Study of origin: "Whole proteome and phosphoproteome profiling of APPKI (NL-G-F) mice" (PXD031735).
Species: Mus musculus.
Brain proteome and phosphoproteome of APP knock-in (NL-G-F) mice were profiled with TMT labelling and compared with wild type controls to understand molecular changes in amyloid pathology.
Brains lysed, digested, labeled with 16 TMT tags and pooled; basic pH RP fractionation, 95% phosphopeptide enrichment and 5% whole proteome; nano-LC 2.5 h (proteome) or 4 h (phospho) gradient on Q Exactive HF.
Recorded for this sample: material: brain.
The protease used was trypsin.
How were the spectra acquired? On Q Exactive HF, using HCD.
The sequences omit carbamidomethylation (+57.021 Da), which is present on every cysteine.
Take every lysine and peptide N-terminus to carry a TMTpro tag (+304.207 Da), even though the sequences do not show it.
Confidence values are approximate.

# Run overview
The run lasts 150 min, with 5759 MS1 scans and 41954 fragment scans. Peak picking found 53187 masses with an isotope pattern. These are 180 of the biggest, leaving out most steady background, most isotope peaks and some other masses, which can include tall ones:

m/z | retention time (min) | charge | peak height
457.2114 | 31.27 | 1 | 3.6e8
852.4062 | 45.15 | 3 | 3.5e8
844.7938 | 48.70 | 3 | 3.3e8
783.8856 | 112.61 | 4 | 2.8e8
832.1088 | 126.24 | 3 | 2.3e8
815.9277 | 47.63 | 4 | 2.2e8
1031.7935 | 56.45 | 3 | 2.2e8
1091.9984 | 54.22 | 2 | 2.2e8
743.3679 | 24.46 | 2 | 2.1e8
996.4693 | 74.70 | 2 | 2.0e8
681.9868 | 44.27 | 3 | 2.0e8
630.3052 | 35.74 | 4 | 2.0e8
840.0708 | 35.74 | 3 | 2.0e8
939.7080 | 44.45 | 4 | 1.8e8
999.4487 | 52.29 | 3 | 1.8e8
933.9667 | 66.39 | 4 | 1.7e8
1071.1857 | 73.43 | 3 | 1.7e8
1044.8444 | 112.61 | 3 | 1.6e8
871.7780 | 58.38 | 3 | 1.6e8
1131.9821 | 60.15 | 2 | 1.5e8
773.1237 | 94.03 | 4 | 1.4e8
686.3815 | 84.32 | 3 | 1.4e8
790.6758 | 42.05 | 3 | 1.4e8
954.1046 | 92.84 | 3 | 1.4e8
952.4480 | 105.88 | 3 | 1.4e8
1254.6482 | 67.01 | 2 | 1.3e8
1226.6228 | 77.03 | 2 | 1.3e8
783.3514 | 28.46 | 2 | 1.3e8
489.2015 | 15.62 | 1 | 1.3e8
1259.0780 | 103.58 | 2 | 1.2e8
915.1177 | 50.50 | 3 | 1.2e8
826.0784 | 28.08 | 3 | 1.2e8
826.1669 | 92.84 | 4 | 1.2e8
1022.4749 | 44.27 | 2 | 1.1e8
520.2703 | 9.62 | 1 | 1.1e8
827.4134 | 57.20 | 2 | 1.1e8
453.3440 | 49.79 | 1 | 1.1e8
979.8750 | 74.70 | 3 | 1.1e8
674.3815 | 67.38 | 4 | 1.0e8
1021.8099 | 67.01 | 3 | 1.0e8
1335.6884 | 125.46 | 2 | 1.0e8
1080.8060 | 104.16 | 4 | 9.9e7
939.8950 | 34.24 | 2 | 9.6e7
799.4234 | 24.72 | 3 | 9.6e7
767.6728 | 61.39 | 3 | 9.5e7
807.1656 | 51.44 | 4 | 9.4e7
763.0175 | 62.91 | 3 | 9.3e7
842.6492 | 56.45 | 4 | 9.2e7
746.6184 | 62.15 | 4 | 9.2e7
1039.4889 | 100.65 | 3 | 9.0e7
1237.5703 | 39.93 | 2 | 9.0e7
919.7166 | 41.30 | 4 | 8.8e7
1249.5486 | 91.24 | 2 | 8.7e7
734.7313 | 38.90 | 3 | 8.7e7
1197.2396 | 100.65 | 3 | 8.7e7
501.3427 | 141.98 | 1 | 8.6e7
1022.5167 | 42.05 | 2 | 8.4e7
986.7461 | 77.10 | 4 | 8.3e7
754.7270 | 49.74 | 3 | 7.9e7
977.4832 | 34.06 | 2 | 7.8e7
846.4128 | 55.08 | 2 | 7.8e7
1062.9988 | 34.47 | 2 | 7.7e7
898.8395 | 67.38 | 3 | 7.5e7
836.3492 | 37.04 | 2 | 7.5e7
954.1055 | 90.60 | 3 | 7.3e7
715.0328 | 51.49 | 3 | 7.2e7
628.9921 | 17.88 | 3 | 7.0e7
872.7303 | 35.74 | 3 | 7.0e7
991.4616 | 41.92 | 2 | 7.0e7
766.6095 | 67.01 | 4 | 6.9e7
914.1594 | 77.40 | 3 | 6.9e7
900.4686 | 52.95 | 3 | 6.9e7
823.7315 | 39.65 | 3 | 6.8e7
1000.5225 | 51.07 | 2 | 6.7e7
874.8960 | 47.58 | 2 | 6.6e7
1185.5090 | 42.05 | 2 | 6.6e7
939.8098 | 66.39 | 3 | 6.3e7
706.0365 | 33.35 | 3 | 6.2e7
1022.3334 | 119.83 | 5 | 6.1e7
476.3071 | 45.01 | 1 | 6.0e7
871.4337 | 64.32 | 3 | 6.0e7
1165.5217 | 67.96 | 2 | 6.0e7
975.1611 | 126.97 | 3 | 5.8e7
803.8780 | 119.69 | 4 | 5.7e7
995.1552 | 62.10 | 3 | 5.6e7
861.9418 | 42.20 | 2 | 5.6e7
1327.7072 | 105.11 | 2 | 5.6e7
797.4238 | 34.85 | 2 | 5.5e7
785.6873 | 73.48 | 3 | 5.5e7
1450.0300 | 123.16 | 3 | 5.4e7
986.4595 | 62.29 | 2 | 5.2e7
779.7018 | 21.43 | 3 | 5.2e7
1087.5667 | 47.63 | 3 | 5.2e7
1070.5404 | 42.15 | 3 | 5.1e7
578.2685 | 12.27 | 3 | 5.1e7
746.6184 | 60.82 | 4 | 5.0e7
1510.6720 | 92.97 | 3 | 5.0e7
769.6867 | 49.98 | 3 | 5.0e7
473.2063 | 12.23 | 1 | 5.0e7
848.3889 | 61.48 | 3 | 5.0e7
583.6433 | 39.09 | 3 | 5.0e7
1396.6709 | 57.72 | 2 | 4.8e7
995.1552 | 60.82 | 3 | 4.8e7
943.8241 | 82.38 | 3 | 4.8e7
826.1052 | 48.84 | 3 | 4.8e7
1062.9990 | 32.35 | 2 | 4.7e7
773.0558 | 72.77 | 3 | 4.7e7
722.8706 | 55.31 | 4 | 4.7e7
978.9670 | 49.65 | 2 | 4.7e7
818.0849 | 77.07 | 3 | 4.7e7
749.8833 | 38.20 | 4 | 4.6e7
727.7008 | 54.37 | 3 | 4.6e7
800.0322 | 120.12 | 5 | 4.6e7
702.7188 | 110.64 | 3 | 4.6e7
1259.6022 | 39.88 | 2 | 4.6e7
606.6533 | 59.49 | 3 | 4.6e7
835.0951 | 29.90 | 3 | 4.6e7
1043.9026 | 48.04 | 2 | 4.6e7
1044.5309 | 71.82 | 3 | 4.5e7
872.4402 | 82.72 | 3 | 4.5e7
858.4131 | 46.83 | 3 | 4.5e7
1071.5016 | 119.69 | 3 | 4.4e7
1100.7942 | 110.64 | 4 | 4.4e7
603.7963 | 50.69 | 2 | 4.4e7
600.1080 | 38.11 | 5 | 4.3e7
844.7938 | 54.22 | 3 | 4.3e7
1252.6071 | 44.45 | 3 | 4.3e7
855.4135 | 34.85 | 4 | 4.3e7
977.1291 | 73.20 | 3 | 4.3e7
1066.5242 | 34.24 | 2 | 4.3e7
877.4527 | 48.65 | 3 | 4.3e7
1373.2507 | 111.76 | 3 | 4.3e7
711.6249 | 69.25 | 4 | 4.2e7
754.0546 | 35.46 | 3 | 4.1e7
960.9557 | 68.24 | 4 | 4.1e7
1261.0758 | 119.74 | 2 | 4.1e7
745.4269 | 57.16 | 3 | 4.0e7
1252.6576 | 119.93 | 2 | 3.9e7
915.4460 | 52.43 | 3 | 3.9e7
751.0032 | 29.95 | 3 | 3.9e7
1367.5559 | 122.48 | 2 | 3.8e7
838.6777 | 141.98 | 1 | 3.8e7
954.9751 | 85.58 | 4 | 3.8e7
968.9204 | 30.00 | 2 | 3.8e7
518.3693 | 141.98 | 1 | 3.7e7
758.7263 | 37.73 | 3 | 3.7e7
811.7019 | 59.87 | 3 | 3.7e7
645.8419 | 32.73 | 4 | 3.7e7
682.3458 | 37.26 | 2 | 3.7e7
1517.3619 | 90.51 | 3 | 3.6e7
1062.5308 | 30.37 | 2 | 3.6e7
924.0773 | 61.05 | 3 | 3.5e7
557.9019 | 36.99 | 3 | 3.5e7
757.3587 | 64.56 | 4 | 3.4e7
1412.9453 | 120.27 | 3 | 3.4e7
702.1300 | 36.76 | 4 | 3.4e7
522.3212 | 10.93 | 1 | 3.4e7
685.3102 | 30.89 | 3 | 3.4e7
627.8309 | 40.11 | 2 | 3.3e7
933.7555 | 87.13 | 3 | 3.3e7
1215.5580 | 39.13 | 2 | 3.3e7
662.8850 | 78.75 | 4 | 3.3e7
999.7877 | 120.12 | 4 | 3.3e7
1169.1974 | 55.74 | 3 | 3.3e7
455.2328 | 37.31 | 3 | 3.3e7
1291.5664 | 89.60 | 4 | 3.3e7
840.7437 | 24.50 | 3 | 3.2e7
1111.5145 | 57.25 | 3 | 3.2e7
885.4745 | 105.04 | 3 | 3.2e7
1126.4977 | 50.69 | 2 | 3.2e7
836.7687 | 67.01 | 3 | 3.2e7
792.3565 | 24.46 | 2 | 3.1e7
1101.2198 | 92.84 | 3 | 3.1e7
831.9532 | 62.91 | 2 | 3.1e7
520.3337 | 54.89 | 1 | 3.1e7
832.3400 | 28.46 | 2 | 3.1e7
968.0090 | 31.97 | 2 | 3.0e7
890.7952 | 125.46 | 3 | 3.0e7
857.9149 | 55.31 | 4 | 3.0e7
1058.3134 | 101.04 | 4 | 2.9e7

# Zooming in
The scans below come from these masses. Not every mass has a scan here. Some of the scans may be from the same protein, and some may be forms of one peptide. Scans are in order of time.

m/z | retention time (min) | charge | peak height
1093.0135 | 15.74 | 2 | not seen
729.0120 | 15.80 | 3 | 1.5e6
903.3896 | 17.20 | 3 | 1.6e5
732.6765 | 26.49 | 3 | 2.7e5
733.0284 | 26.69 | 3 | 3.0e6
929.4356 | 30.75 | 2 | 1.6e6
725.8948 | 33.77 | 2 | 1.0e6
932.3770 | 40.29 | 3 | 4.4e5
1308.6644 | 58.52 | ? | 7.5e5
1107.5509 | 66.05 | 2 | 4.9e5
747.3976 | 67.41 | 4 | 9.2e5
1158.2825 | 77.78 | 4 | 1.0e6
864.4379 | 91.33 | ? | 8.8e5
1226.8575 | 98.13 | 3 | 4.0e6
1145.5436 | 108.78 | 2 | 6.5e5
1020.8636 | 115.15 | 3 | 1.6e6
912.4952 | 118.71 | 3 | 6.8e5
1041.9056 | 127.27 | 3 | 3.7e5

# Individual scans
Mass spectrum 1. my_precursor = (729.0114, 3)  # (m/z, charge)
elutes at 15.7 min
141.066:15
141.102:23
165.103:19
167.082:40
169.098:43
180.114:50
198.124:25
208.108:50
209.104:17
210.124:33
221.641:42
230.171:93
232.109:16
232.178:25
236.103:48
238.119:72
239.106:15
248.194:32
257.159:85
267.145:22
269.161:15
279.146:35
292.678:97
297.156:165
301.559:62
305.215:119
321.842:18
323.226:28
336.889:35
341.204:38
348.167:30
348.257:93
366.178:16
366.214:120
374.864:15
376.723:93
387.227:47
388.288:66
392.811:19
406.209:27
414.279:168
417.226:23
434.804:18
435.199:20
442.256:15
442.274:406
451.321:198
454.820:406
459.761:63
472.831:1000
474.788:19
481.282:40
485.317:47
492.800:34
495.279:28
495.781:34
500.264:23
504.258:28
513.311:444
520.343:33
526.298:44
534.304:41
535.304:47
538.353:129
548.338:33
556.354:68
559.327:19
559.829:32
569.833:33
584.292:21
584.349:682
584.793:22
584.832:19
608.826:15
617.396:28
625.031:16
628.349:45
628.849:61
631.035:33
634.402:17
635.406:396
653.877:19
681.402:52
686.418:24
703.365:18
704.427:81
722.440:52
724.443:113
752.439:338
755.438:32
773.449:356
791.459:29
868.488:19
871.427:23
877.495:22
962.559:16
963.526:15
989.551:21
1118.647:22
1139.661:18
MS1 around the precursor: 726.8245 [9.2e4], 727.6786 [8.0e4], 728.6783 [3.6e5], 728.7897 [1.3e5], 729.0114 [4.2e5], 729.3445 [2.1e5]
Ranking: no reliable match

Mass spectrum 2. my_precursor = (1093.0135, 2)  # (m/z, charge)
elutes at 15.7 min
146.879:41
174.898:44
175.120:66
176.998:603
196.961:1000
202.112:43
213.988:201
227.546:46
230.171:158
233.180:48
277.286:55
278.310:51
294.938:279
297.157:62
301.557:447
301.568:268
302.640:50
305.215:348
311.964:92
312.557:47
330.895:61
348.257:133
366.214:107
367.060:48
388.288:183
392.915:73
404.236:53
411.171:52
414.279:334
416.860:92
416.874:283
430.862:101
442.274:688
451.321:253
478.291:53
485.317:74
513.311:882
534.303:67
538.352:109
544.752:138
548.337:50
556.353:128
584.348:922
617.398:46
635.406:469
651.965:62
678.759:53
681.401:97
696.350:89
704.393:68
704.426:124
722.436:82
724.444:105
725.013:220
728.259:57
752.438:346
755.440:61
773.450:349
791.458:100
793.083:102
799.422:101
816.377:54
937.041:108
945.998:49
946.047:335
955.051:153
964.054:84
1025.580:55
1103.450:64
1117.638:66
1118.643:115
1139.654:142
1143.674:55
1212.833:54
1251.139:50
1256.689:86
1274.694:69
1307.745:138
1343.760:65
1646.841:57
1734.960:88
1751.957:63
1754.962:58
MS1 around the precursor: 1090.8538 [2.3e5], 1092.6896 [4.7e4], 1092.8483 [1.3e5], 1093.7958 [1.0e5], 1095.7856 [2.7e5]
Ranking:
1. HAAS[Phospho]CHPM[Oxidation]HRGGPGRR selected as M+1 | 0.40
2. another sequence or form | 0.60
From: DNA topoisomerase 3-beta-1 (Top3b, Q9Z321), if the peptide is right
Fragment annotation: 175.120 = y1 | 305.215 = cleaved tag | 414.279 = a1 | 442.274 = b1 | 485.317 = a2 | 513.311 = b2 | 556.353 = a3 | 584.348 = b3 | 755.440 = y7

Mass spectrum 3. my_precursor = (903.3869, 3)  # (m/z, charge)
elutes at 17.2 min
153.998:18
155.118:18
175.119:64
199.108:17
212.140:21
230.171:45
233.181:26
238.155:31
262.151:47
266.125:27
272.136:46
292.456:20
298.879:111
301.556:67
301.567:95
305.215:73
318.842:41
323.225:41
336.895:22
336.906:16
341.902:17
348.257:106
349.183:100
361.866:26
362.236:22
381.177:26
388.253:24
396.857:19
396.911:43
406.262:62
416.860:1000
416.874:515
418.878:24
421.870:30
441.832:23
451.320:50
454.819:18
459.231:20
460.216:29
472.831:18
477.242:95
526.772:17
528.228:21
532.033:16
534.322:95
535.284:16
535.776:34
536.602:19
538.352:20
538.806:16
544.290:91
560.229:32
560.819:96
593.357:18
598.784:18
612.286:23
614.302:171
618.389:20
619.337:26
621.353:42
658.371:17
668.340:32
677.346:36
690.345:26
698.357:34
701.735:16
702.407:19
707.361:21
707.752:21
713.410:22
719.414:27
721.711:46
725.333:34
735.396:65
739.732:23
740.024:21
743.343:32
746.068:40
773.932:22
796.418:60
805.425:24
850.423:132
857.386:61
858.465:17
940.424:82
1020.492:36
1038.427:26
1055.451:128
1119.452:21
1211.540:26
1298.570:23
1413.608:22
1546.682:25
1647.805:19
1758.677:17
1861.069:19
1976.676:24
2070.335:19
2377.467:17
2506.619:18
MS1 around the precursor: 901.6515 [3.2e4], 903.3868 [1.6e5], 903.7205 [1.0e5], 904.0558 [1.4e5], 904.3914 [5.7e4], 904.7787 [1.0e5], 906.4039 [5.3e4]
Ranking:
1. TQSNDTS[Phospho]LDSGVDM[Oxidation]NEHQSSR | 0.40
2. TQSNDTSLDS[Phospho]GVDM[Oxidation]NEHQSSR | 0.35
3. TQSNDT[Phospho]SLDSGVDM[Oxidation]NEHQSSR | 0.25
From: Protein FAM171B (Fam171b, Q14CH0)
Fragment annotation for the first candidate: 175.119 = y1 | 262.151 = y2 | 305.215 = cleaved tag | 349.183 = y3 | 406.262 = b1 | 459.231 = y4-H2O | 460.216 = y4-NH3 | 477.242 = y4 | 528.228 = y9-CH4SO++ | 534.322 = b2 | 560.229 = y9++ | 593.357 = a3 | 614.302 = y5 | 621.353 = b3 | 725.333 = y6-H2O | 735.396 = b4 | 743.343 = y6 | 850.423 = b5 | 857.386 = y7 | 940.424 = y8-CH4SO | 1020.492 = b7-H3PO4 | 1055.451 = y9-CH4SO | 1119.452 = y9 | 1211.540 = y11-CH4SO | 1298.570 = y12-CH4SO | 1413.608 = y13-CH4SO

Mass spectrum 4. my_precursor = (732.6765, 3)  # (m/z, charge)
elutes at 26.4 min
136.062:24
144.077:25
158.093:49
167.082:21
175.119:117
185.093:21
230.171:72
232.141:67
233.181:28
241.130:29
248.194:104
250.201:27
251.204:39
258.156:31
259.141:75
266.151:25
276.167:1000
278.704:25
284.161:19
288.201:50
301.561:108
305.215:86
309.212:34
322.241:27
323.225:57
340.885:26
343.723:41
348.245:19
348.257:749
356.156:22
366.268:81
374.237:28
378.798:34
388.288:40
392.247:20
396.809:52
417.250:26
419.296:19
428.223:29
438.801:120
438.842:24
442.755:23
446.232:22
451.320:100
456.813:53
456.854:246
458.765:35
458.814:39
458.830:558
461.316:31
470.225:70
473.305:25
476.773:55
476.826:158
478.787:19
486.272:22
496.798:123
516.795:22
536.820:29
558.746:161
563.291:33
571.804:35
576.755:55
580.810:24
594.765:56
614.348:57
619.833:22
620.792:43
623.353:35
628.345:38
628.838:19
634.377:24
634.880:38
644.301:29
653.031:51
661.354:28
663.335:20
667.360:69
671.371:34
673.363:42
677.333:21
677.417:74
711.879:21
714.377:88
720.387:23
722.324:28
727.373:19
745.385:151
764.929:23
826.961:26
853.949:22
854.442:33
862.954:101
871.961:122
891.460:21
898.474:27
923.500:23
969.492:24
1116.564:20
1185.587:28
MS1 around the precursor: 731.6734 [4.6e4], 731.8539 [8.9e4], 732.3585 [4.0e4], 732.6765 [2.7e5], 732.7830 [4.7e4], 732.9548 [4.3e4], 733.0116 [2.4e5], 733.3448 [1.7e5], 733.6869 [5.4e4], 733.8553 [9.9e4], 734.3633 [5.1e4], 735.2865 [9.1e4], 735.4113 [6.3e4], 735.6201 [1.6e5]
Ranking:
1. RRS[Phospho]ES[Phospho]SGNLPSVADTR | 0.90
2. RRS[Phospho]ESS[Phospho]GNLPSVADTR | 0.10
From: A-kinase anchor protein 1, mitochondrial (Akap1, O08715)
Fragment annotation for the first candidate: 158.093 = y1-NH3 | 175.119 = y1 | 258.156 = y2-H2O | 259.141 = y2-NH3 | 266.151 = int(PSV-H2O) | 276.167 = y2 | 284.161 = int(PSV) | 305.215 = cleaved tag | 309.212 = b2++ | 343.723 = b3-H3PO4++ | 461.316 = b1 | 470.225 = int(PSVAD) | 620.792 = b8-H3PO4++ | 677.333 = b9-H3PO4++ | 727.373 = y7-H2O | 745.385 = y7 | 1116.564 = y11 | 1185.587 = y12-H3PO4

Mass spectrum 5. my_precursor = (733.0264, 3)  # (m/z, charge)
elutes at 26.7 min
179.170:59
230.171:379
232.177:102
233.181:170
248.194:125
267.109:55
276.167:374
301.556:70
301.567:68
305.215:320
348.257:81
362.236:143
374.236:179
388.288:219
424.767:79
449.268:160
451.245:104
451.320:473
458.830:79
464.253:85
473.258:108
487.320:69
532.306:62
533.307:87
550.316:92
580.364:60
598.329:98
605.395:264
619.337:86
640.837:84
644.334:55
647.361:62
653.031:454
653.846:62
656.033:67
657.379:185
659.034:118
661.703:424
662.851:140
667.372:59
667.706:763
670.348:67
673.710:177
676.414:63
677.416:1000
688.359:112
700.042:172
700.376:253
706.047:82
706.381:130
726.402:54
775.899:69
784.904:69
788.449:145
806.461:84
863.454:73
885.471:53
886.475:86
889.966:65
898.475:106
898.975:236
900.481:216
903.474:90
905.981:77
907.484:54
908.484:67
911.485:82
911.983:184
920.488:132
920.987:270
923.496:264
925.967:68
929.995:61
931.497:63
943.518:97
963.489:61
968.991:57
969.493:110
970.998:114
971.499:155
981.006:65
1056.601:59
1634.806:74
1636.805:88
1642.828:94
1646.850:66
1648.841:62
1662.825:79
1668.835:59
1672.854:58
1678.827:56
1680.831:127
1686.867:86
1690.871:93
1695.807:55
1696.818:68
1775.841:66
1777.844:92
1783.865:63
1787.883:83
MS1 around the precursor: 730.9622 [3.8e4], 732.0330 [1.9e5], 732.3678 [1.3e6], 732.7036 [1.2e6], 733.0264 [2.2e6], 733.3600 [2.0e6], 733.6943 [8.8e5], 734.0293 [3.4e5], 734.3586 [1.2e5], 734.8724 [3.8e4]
Ranking:
1. GSTS[Phospho]S[Phospho]TRLHEPEK | 0.85
2. another sequence or form | 0.15
From: Tyrosine-protein phosphatase non-receptor type substrate 1 (Sirpa, P97797)
Fragment annotation: 305.215 = cleaved tag | 362.236 = b1 | 449.268 = b2 | 451.320 = y1 | 532.306 = b3-H2O | 550.316 = b3 | 580.364 = y2 | 619.337 = b4-H3PO4 | 657.379 = y8++ | 677.416 = y3 | 788.449 = y4-H2O | 806.461 = y4 | 943.518 = y5 | 1056.601 = y6

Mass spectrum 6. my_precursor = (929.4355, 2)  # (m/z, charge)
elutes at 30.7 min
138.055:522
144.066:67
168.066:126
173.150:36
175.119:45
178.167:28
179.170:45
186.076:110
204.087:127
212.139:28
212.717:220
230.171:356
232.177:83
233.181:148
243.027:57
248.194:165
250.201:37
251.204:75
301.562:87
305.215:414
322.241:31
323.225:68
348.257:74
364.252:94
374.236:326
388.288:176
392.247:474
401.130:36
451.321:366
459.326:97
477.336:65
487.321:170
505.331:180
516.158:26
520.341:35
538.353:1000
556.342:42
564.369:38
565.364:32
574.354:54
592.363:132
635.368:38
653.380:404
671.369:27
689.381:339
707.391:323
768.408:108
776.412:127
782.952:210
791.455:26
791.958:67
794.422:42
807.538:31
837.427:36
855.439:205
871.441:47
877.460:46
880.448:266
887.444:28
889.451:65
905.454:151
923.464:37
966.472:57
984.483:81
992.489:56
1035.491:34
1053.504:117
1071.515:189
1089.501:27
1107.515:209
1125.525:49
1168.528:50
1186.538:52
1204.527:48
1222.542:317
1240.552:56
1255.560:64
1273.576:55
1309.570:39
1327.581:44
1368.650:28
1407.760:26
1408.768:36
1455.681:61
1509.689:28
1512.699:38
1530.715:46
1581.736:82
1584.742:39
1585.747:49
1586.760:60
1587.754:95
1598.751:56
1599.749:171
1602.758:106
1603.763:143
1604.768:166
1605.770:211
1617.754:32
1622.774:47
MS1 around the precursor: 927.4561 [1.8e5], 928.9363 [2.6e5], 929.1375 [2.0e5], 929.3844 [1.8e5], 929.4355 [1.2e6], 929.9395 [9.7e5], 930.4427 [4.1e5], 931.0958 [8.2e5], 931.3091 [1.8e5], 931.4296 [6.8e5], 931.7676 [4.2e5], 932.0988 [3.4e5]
Ranking:
1. SLSDS[Phospho]ESDDSK | 0.85
2. SLSDSES[Phospho]DDSK | 0.10
From: Chromobox protein homolog 3 (Cbx3, P23198)
Fragment annotation for the first candidate: 305.215 = cleaved tag | 364.252 = a1 | 392.247 = b1 | 451.321 = y1 | 477.336 = a2 | 487.321 = b2-H2O | 505.331 = b2 | 520.341 = y2-H2O | 538.353 = y2 | 564.369 = a3 | 574.354 = b3-H2O | 592.363 = b3 | 635.368 = y3-H2O | 653.380 = y3 | 689.381 = b4-H2O | 707.391 = b4 | 768.408 = y4 | 776.412 = b5-H3PO4 | 837.427 = y5-H2O | 855.439 = y5 | 880.448 = precursor-H3PO4++ | 905.454 = b6-H3PO4 | 966.472 = y6-H2O | 984.483 = y6 | 992.489 = b7-H3PO4 | 1053.504 = y7-H3PO4 | 1107.515 = b8-H3PO4 | 1168.528 = y8-H3PO4 | 1222.542 = b9-H3PO4 | 1255.560 = y9-H3PO4 | 1309.570 = b10-H3PO4 | 1368.650 = y10-H3PO4

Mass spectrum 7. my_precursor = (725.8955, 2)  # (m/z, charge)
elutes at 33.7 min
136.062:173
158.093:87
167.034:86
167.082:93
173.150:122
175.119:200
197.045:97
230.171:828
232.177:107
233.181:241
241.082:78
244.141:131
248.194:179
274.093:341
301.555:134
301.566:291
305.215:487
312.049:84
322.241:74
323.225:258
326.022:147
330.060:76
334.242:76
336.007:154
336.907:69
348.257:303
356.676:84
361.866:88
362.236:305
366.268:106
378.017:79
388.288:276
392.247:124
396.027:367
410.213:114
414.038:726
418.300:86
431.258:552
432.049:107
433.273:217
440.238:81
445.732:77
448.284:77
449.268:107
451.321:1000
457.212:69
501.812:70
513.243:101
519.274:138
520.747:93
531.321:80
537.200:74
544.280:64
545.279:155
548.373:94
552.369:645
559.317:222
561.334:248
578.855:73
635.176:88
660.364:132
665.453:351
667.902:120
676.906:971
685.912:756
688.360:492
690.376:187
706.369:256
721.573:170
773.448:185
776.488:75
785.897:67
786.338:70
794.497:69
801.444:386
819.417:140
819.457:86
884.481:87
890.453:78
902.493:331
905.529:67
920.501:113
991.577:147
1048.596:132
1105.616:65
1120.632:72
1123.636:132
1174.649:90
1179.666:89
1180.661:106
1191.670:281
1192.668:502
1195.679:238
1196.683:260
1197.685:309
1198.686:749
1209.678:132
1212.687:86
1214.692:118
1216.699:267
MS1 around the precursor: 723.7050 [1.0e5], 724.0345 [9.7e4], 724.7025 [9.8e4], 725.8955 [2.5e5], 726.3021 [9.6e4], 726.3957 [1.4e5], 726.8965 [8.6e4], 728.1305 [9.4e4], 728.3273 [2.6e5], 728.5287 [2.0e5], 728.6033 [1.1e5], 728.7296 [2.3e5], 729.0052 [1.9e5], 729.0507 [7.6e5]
Ranking:
1. GS[Phospho]QELTK | 0.99
From: Junctional cadherin 5-associated protein (Jcad, Q5DTX6)
Fragment annotation: 305.215 = cleaved tag | 334.242 = a1 | 362.236 = b1 | 431.258 = b2-H3PO4 | 451.321 = y1 | 545.279 = y6++ | 552.369 = y2 | 559.317 = b3-H3PO4 | 665.453 = y3 | 676.906 = precursor-H3PO4++ | 688.360 = b4-H3PO4 | 776.488 = y4-H2O | 786.338 = b4 | 794.497 = y4 | 801.444 = b5-H3PO4 | 902.493 = b6-H3PO4 | 905.529 = y5-NH3 | 991.577 = y6-H3PO4

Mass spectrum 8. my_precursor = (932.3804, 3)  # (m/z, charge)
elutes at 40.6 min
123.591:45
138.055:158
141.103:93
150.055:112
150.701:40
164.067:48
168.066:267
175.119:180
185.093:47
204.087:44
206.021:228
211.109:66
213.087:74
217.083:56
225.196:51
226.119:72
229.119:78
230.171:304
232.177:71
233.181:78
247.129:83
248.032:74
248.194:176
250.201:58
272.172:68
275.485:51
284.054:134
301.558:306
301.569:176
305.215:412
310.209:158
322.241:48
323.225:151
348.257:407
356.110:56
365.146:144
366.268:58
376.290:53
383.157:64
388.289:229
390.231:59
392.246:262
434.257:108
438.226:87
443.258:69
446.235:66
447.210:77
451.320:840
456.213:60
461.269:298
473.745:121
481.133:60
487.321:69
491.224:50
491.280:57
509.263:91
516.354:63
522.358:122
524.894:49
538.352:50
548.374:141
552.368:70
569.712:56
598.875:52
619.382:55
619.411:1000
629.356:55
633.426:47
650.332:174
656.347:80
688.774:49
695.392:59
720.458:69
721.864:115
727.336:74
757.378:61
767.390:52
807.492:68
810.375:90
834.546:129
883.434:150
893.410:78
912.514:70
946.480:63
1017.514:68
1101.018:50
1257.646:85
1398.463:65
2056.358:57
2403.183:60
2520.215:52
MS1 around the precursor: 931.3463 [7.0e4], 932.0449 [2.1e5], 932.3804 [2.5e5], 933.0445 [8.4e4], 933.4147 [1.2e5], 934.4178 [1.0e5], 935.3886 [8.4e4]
Ranking: no confident match

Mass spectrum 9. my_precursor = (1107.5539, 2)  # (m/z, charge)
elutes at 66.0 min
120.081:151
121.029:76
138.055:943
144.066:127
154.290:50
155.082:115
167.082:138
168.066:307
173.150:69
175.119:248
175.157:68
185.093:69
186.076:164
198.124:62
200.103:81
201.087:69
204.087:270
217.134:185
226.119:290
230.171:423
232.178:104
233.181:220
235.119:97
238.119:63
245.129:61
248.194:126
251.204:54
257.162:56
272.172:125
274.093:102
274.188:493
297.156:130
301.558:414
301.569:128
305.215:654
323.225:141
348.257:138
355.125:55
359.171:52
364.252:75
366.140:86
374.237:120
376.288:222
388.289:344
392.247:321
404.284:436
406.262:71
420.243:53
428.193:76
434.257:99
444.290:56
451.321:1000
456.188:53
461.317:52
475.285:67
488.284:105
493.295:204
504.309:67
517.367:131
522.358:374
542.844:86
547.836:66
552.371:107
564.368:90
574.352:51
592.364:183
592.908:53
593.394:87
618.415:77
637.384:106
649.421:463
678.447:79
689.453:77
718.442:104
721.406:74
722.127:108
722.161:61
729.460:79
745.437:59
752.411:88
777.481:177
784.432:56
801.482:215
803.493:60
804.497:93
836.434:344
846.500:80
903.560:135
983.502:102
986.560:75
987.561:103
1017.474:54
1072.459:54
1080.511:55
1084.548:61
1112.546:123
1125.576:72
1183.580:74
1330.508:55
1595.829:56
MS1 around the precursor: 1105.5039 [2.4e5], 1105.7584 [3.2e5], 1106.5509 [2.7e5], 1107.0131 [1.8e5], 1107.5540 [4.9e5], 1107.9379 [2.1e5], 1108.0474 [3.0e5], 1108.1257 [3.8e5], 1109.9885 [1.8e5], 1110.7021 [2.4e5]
Ranking:
1. STVEDFEANTS[Phospho]PTK | 0.85
2. another sequence or form | 0.15
From: Protein FAM171B (Fam171b, Q14CH0)
Fragment annotation: 120.081 = immonium F | 305.215 = cleaved tag | 364.252 = a1 | 392.247 = b1 | 451.321 = y1 | 475.285 = b2-H2O | 493.295 = b2 | 552.371 = y2 | 564.368 = a3 | 574.352 = b3-H2O | 592.364 = b3 | 649.421 = y3 | 718.442 = y4-H3PO4 | 721.406 = b4 | 836.434 = b5 | 983.502 = b6 | 1084.548 = a7 | 1112.546 = b7 | 1183.580 = b8

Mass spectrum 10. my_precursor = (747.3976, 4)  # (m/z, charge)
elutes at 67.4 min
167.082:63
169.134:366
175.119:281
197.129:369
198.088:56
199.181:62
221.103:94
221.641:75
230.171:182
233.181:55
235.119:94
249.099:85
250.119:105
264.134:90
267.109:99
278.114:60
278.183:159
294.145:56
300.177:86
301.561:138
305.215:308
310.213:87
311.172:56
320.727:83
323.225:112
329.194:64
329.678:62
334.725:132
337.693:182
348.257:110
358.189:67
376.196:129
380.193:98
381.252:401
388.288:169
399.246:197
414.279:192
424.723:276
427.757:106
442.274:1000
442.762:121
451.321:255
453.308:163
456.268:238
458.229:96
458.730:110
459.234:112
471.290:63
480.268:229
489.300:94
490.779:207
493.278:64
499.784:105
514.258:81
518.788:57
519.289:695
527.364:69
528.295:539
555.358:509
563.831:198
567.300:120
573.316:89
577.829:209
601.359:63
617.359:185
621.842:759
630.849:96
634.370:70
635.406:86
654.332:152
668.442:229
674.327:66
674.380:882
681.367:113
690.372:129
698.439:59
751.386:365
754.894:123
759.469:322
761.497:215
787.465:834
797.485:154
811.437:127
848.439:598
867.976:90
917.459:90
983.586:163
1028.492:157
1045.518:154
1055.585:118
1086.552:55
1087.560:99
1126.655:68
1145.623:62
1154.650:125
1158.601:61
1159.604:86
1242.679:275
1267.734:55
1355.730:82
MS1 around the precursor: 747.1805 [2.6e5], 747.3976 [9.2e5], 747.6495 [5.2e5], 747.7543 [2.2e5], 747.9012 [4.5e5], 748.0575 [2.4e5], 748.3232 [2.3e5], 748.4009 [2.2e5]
Ranking:
1. HILEGGSGVIIEHPGEES[Phospho]PGRK | 0.99
From: Protein FAM171B (Fam171b, Q14CH0)
Fragment annotation: 221.641 = b1++ | 235.119 = int(HP) | 249.099 = int(EH-H2O) | 267.109 = int(EH) | 278.183 = b2++ | 305.215 = cleaved tag | 334.725 = b3++ | 380.193 = int(IEH) | 381.252 = y4++ | 399.246 = b4++ | 414.279 = a1 | 427.757 = b5++ | 442.274 = b1 | 451.321 = y1 | 456.268 = b6++ | 490.779 = b7-H2O++ | 493.278 = int(IIEH) | 499.784 = b7++ | 519.289 = b8-H2O++ | 527.364 = a2 | 528.295 = b8++ | 555.358 = b2 | 573.316 = y8-H3PO4++ | 577.829 = b9++ | 621.842 = y9-H3PO4++ | 634.370 = b10++ | 668.442 = b3 | 690.372 = y10-H3PO4++ | 754.894 = y11-H3PO4++ | 761.497 = y4 | 797.485 = b4 | 811.437 = y12-H3PO4++ | 867.976 = y13-H3PO4++ | 1055.585 = b8 | 1086.552 = y18-H2O++ | 1126.655 = a9 | 1145.623 = y8-H3PO4 | 1154.650 = b9 | 1242.679 = y9-H3PO4 | 1267.734 = b10

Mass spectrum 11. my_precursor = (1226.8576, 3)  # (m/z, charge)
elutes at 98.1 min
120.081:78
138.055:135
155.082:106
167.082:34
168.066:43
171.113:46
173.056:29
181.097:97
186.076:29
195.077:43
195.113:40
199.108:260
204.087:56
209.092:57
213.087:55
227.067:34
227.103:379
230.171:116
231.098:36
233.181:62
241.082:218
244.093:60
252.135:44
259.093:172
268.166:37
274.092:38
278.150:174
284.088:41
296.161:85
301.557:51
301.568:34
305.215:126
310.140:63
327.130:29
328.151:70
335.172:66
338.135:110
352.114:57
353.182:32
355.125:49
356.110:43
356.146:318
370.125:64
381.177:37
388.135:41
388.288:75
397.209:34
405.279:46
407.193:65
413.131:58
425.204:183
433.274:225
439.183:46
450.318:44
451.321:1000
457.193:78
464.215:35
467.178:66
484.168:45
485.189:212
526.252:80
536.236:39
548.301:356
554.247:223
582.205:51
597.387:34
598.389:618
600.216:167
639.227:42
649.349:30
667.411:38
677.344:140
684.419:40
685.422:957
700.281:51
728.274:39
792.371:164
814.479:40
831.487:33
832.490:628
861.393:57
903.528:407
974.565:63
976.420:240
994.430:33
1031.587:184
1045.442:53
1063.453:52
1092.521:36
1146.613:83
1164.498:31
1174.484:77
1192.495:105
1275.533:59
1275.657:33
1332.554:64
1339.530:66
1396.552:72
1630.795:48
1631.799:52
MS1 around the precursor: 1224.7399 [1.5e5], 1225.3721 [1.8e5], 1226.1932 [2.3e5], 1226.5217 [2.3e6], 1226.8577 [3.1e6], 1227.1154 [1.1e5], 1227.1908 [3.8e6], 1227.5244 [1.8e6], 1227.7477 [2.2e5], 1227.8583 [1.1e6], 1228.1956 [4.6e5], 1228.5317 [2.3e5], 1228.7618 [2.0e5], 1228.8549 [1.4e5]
Ranking:
1. QDEDSDS[Phospho]EM[Oxidation]GPPTEEPEEEDGAAFSFK selected as M+1 | 0.75
2. QDEDS[Phospho]DSEM[Oxidation]GPPTEEPEEEDGAAFSFK selected as M+1 | 0.25
From: Matrix-remodeling-associated protein 7 (Mxra7, Q9CZH7)
Fragment annotation for the first candidate: 120.081 = immonium F | 155.082 = int(GP) | 171.113 = int(PT-CO) | 173.056 = int(DG) | 181.097 = int(PT-H2O) | 195.113 = int(PP) | 199.108 = int(PT) | 209.092 = int(EP-H2O) | 213.087 = int(TE-H2O) | 227.103 = int(EP) | 231.098 = int(TE) | 241.082 = int(EE-H2O) | 244.093 = int(DGA) | 252.135 = int(GPP) | 259.093 = int(EE) | 278.150 = int(PPT-H2O) | 296.161 = int(PPT) | 305.215 = cleaved tag | 310.140 = int(PTE-H2O) | 328.151 = int(PTE) | 338.135 = int(EEP-H2O) | 353.182 = int(GPPT) | 356.146 = int(EEP) | 370.125 = int(EEE-H2O) | 388.135 = int(EEE) | 405.279 = a1 | 425.204 = int(PPTE) | 433.274 = b1 | 451.321 = y1 | 457.193 = int(PTEE) | 485.189 = int(EEPE) | 548.301 = b2 | 554.247 = int(PPTEE) | 598.389 = y2 | 600.216 = int(PEEED) | 649.349 = a3 | 667.411 = y3-H2O | 677.344 = b3 | 685.422 = y3 | 792.371 = b4 | 814.479 = y4-H2O | 832.490 = y4 | 861.393 = b5-H2O | 903.528 = y5 | 974.565 = y6 | 976.420 = b6-H2O | 994.430 = b6 | 1031.587 = y7 | 1063.453 = b7-H3PO4 | 1092.521 = y17++ | 1146.613 = y8 | 1192.495 = b8-H3PO4 | 1275.657 = y9 | 1339.530 = b9-H3PO4 | 1396.552 = b10-H3PO4 | 1630.795 = y12 | 1631.799 = y12 M+1

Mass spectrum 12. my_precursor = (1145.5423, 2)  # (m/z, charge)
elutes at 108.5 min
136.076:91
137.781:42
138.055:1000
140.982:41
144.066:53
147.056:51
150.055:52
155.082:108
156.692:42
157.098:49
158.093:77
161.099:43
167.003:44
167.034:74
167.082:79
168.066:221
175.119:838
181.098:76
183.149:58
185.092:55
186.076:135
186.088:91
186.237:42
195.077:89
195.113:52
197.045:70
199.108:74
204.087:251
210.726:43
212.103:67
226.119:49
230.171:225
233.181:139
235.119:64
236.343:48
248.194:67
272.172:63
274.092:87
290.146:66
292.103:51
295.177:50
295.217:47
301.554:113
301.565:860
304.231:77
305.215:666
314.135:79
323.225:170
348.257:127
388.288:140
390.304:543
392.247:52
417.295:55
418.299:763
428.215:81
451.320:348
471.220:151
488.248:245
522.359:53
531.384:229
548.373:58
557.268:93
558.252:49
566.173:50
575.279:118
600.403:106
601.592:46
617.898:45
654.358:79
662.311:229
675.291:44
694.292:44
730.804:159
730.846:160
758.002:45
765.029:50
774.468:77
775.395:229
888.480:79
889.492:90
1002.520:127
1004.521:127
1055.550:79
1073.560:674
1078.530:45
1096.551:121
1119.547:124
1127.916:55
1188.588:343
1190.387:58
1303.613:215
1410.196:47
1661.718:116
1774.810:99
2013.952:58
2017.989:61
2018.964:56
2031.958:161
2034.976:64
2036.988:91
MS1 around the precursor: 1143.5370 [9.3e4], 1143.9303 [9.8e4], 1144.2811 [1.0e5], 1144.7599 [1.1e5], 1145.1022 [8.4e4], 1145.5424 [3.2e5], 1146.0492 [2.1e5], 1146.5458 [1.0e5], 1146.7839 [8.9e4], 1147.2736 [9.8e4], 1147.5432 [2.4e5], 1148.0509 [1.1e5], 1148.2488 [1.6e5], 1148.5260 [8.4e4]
Ranking:
1. LLS[Phospho]SSDDDANILSSPTDR | 0.55
2. LLSS[Phospho]SDDDANILSSPTDR | 0.20
3. LLSSS[Phospho]DDDANILSSPTDR | 0.20
From: Mediator of RNA polymerase II transcription subunit 24 (Med24, Q99K74)
Fragment annotation for the first candidate: 157.098 = int(SP-CO) | 158.093 = y1-NH3 | 167.082 = int(SP-H2O) | 175.119 = y1 | 181.098 = int(PT-H2O) | 185.092 = int(SP) | 186.088 = int(AN) | 199.108 = int(PT) | 290.146 = y2 | 305.215 = cleaved tag | 314.135 = int(PTD) | 390.304 = a1 | 418.299 = b1 | 471.220 = y4-NH3 | 488.248 = y4 | 531.384 = b2 | 557.268 = y5-H2O | 558.252 = y5-NH3 | 575.279 = y5 | 600.403 = b3-H3PO4 | 662.311 = y6 | 774.468 = b5-H3PO4 | 775.395 = y7 | 888.480 = y8 | 889.492 = b6-H3PO4 | 1002.520 = y9 | 1004.521 = b7-H3PO4 | 1055.550 = y10-H2O | 1073.560 = y10 | 1096.551 = precursor-H3PO4++ | 1119.547 = b8-H3PO4 | 1188.588 = y11 | 1303.613 = y12 | 1661.718 = y16-H3PO4 | 1774.810 = y17-H3PO4 | 2017.989 = b17-H3PO4

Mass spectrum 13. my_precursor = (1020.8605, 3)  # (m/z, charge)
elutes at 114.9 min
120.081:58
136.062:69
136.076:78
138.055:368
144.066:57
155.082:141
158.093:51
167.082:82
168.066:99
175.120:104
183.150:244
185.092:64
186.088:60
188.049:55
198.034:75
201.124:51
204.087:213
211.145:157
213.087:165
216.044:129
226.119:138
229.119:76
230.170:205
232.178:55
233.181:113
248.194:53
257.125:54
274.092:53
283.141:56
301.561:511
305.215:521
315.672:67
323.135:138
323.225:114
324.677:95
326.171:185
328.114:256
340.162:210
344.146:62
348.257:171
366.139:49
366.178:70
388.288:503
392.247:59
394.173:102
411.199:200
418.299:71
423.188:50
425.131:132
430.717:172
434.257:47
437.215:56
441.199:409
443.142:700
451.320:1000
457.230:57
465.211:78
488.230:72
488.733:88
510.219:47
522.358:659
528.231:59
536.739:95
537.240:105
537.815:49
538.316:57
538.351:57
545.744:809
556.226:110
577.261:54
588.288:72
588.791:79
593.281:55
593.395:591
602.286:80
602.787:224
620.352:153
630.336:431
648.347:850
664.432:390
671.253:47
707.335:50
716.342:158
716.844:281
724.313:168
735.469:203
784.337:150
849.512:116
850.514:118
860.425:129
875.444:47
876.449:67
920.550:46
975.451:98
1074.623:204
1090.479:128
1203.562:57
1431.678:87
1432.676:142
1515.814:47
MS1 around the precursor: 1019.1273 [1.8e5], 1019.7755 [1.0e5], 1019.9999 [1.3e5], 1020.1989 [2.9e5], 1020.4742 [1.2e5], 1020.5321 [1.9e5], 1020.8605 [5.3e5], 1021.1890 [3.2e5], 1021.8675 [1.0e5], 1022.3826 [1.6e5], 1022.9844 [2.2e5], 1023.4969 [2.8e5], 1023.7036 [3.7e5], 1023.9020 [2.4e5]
Ranking: unknown

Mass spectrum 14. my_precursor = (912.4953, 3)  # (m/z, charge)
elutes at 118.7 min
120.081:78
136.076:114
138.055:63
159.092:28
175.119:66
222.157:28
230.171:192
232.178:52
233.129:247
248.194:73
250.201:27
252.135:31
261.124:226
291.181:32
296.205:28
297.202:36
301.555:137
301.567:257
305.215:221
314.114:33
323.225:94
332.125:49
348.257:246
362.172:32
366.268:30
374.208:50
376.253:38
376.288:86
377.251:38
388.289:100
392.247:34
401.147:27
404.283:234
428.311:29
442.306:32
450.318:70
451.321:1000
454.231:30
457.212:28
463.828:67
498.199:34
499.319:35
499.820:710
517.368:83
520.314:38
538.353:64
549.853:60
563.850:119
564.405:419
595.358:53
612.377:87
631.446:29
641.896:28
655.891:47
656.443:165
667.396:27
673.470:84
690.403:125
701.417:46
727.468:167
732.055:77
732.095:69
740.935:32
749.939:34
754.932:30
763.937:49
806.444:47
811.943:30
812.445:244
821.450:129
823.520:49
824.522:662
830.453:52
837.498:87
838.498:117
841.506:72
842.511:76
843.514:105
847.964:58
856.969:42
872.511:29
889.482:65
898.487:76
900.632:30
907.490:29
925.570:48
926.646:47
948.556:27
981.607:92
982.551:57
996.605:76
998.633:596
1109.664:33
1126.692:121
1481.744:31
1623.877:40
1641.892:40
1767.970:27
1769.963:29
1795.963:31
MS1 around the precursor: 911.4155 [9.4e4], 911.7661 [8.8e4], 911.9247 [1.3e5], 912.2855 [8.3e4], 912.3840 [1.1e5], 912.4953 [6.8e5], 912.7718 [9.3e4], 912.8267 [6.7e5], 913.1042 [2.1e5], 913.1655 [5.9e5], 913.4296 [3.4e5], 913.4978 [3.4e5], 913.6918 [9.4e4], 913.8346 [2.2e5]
Ranking:
1. VIRPLDQPSS[Phospho]FDATPYIK | 0.95
From: Cullin-associated NEDD8-dissociated protein 1 (Cand1, Q6ZQ38)
Fragment annotation: 120.081 = immonium F | 136.076 = immonium Y | 233.129 = int(PY-CO) | 261.124 = int(PY) | 305.215 = cleaved tag | 362.172 = int(TPY) | 374.208 = int(PYI) | 376.288 = a1 | 377.251 = b4-NH3++ | 404.283 = b1 | 442.306 = b5++ | 451.321 = y1 | 454.231 = int(PLDQ) | 499.820 = b6++ | 517.368 = b2 | 563.850 = b7++ | 564.405 = y2 | 612.377 = b8++ | 655.891 = b9++ | 656.443 = b3-NH3 | 673.470 = b3 | 690.403 = b10-H3PO4++ | 727.468 = y3 | 763.937 = b11-H3PO4++ | 821.450 = b12-H3PO4++ | 824.522 = y4 | 856.969 = b13-H3PO4++ | 907.490 = b14-H3PO4++ | 925.570 = y5 | 981.607 = b6-NH3 | 996.605 = y6 | 998.633 = b6 | 1109.664 = b7-NH3 | 1126.692 = b7 | 1641.892 = b12-H3PO4

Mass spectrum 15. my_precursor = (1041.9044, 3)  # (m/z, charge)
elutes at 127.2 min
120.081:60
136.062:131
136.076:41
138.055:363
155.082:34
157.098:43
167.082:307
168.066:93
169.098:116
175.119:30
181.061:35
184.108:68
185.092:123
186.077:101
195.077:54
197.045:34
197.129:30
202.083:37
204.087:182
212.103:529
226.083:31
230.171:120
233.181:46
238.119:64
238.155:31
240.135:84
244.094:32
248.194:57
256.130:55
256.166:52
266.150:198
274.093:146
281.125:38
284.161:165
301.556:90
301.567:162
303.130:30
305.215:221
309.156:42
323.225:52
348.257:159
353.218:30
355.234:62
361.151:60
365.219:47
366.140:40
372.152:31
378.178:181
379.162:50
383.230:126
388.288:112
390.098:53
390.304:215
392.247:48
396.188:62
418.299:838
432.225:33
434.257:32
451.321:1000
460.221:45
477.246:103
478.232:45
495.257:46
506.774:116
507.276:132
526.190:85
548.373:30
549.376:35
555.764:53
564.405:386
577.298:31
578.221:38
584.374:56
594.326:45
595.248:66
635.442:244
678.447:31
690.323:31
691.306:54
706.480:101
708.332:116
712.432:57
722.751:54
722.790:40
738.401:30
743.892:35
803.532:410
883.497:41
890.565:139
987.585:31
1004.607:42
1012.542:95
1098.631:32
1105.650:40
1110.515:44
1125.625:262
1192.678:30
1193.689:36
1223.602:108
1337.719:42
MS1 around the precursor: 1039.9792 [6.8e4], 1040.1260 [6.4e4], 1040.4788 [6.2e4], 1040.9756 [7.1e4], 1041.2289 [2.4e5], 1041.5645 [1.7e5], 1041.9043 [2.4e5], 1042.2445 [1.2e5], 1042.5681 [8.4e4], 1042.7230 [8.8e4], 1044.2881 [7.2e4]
Ranking:
1. LPS[Phospho]QGNELPNPSVVLSTNSPAALK selected as M+2 | 0.90
2. LPS[Phospho]QGNELPN[Deamidated]PSVVLSTNSPAALK selected as M+1 | 0.05
From: Rho guanine nucleotide exchange factor 26 (Arhgef26, D3YYY8)
Fragment annotation for the first candidate: 238.119 = int(SPA-H2O) | 240.135 = int(PAA) | 256.130 = int(SPA) | 256.166 = int(AAL) | 266.150 = int(PSV-H2O) | 284.161 = int(PSV) | 303.130 = int(STN) | 305.215 = cleaved tag | 309.156 = int(PNP) | 353.218 = int(PAAL) | 383.230 = int(PSVV) | 390.304 = a1 | 396.188 = int(PNPS) | 418.299 = b1 | 451.321 = y1 | 495.257 = int(PNPSV) | 564.405 = y2 | 584.374 = b3-H3PO4 | 594.326 = int(PNPSVV) | 635.442 = y3 | 706.480 = y4 | 712.432 = b4-H3PO4 | 803.532 = y5 | 883.497 = b6-H3PO4 | 890.565 = y6 | 987.585 = y7-NH3 | 1004.607 = y7 | 1012.542 = b7-H3PO4 | 1105.650 = y8 | 1110.515 = b7 | 1125.625 = b8-H3PO4 | 1192.678 = y9 | 1193.689 = y9 M+1 | 1223.602 = b8

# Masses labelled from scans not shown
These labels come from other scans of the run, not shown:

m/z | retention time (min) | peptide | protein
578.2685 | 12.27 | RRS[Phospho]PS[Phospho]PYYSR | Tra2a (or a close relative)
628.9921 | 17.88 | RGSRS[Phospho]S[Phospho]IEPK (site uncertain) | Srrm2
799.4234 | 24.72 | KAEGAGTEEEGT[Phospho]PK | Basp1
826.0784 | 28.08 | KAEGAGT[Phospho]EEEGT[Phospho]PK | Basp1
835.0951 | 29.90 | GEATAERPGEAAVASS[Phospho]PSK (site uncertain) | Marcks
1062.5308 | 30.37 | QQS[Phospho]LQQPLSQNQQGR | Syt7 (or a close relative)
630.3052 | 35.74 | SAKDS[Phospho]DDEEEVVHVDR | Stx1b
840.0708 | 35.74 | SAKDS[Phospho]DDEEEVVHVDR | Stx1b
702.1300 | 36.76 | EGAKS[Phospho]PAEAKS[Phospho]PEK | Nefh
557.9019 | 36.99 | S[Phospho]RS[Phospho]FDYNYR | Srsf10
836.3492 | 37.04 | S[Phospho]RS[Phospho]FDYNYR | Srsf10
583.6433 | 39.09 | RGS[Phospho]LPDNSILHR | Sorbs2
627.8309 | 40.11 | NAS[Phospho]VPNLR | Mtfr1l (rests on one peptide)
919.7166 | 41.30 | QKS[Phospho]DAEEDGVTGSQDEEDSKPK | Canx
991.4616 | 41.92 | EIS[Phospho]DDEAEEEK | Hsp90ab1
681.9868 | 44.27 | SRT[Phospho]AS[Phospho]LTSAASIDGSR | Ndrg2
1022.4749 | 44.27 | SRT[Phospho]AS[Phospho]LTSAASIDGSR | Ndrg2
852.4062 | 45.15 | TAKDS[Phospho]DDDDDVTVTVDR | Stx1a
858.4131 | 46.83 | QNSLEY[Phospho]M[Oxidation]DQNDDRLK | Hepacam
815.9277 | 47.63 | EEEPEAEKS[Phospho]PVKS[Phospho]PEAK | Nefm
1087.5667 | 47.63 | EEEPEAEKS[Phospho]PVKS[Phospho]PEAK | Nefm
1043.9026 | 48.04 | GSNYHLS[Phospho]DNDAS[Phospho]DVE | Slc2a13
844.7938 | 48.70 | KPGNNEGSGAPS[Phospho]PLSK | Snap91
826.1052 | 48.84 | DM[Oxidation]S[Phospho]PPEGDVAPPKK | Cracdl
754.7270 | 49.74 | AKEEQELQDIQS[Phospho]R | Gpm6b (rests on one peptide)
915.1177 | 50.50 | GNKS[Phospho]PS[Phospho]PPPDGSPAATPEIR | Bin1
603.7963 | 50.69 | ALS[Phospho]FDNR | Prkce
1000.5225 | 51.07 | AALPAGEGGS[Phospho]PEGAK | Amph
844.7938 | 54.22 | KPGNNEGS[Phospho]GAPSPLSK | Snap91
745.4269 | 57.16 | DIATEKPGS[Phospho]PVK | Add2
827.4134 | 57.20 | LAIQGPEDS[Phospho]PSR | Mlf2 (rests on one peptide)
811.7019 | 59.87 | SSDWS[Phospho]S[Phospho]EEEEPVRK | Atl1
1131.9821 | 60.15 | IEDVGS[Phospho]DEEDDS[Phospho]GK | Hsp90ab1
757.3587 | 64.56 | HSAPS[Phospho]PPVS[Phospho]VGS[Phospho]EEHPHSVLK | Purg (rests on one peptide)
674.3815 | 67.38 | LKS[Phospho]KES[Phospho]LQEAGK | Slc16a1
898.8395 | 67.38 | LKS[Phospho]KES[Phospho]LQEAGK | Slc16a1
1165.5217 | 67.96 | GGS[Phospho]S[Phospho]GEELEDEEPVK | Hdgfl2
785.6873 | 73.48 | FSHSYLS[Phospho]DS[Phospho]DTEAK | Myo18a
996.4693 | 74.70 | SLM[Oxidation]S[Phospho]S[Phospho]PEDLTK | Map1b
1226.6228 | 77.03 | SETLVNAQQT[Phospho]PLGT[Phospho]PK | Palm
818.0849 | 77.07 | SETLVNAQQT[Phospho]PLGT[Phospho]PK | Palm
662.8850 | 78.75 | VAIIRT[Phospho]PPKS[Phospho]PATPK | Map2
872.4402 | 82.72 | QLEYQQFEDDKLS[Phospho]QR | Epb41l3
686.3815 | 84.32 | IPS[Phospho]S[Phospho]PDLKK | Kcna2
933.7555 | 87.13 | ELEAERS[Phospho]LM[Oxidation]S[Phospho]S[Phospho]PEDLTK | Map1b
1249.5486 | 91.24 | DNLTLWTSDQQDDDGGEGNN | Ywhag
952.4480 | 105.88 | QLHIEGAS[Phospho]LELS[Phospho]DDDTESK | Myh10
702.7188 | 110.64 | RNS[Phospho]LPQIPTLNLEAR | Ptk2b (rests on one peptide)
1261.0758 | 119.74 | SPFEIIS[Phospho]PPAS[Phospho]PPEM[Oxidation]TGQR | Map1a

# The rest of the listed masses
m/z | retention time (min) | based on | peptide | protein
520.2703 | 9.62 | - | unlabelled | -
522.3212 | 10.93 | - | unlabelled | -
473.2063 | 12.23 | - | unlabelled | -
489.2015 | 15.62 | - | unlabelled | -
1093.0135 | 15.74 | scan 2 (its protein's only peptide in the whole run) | HAAS[Phospho]CHPM[Oxidation]HRGGPGRR selected as M+1 (only a guess) | Top3b, if the peptide is right (rests on one peptide)
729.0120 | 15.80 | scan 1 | unlabelled | -
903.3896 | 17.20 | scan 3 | TQSNDTS[Phospho]LDSGVDM[Oxidation]NEHQSSR (site uncertain) | Fam171b
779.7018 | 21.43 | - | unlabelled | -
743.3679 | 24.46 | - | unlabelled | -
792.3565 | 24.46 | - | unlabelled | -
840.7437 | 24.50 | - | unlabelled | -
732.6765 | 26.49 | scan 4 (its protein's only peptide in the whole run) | RRS[Phospho]ES[Phospho]SGNLPSVADTR (site uncertain) | Akap1 (rests on one peptide)
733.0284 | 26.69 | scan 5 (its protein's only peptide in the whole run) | GSTS[Phospho]S[Phospho]TRLHEPEK | Sirpa (rests on one peptide)
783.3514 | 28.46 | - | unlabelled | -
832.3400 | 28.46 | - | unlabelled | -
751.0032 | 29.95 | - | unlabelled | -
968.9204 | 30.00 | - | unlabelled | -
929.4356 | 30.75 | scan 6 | SLSDS[Phospho]ESDDSK (site uncertain) | Cbx3
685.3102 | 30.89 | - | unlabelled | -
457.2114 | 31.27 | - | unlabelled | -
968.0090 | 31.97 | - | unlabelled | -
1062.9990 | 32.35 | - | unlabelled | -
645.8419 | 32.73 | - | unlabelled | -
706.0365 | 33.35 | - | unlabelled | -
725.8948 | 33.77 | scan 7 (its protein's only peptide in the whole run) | GS[Phospho]QELTK | Jcad (rests on one peptide)
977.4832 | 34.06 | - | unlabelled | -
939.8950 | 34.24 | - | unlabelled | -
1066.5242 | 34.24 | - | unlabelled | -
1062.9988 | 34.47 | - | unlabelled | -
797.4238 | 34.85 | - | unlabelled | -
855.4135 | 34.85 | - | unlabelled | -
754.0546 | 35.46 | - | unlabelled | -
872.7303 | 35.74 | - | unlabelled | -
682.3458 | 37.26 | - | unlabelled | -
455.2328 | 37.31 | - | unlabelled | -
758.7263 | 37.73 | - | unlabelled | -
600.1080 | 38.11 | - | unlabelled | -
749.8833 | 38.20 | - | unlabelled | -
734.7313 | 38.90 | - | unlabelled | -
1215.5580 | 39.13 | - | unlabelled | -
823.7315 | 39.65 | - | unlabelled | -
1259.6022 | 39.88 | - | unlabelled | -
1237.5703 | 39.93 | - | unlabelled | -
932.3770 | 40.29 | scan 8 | unlabelled | -
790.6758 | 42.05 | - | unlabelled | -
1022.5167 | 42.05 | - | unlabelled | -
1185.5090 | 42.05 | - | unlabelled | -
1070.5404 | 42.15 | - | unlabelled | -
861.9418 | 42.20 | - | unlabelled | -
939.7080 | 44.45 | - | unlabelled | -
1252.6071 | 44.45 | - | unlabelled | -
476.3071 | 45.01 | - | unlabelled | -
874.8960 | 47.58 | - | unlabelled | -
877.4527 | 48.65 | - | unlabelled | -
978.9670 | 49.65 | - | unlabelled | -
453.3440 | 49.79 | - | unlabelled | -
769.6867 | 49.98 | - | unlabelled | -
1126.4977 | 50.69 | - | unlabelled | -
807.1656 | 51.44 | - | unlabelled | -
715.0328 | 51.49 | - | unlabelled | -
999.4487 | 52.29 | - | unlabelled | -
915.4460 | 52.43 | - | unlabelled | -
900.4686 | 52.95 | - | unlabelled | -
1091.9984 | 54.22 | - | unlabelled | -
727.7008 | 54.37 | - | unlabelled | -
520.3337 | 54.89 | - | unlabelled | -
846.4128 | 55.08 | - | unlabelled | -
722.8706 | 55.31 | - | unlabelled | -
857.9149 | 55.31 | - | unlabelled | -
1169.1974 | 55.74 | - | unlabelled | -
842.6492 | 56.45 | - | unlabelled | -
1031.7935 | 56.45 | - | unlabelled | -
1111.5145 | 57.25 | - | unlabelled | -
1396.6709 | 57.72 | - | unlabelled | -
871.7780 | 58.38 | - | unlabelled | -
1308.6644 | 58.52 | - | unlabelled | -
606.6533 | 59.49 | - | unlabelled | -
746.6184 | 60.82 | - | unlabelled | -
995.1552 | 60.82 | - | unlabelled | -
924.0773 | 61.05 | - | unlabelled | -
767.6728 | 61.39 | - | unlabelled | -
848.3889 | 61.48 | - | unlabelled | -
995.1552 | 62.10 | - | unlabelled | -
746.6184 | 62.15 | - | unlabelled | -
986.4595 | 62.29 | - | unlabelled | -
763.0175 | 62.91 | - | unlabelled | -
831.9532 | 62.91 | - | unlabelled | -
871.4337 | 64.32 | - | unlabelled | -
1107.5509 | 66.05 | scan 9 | STVEDFEANTS[Phospho]PTK | Fam171b
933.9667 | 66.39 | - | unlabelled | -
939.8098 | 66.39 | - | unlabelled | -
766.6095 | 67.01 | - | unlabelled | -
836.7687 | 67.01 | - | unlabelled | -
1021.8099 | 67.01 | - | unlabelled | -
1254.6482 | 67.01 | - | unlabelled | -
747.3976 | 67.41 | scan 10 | HILEGGSGVIIEHPGEES[Phospho]PGRK | Fam171b
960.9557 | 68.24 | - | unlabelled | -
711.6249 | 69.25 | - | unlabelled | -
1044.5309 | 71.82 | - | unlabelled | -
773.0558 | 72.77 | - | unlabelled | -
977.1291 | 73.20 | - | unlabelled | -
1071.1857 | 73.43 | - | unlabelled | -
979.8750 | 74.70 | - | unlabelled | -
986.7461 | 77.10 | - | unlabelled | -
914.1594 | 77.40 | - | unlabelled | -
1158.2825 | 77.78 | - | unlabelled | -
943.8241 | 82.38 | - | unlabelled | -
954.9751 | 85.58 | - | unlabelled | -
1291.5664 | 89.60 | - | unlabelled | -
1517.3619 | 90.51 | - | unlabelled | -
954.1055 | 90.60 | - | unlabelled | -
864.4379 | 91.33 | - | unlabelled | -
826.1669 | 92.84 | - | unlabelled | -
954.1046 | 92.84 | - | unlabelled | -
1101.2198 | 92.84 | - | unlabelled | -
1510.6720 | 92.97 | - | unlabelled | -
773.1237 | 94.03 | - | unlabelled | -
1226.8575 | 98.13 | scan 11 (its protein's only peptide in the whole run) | QDEDSDS[Phospho]EM[Oxidation]GPPTEEPEEEDGAAFSFK selected as M+1 (site uncertain) | Mxra7 (rests on one peptide)
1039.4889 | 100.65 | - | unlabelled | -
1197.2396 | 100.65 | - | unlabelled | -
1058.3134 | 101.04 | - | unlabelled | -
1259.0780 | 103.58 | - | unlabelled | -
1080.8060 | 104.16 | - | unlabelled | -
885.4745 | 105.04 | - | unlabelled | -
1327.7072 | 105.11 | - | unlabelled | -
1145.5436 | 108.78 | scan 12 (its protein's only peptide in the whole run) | LLS[Phospho]SSDDDANILSSPTDR (site uncertain) | Med24 (rests on one peptide)
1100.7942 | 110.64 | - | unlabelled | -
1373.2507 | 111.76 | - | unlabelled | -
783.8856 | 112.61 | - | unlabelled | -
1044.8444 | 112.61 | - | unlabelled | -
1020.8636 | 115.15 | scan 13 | unlabelled | -
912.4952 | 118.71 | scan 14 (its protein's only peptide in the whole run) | VIRPLDQPSS[Phospho]FDATPYIK | Cand1 (rests on one peptide)
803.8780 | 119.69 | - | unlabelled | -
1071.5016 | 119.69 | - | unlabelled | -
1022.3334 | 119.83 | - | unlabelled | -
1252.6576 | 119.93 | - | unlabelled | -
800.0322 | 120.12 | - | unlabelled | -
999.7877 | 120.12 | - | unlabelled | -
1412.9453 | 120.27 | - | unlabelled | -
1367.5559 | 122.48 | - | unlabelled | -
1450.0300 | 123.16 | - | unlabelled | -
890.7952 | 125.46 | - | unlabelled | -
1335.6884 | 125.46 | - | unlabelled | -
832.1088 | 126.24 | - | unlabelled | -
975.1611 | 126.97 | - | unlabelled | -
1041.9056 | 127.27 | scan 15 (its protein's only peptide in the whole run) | LPS[Phospho]QGNELPNPSVVLSTNSPAALK selected as M+2 | Arhgef26 (rests on one peptide)
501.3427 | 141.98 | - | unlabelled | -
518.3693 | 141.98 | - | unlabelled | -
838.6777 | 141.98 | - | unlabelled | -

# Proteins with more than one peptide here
- Scans 3, 9 and 10: 3 peptides of Protein FAM171B (Fam171b, Q14CH0). These scans cover residues 696-716 and 760-795 of its 825 residues.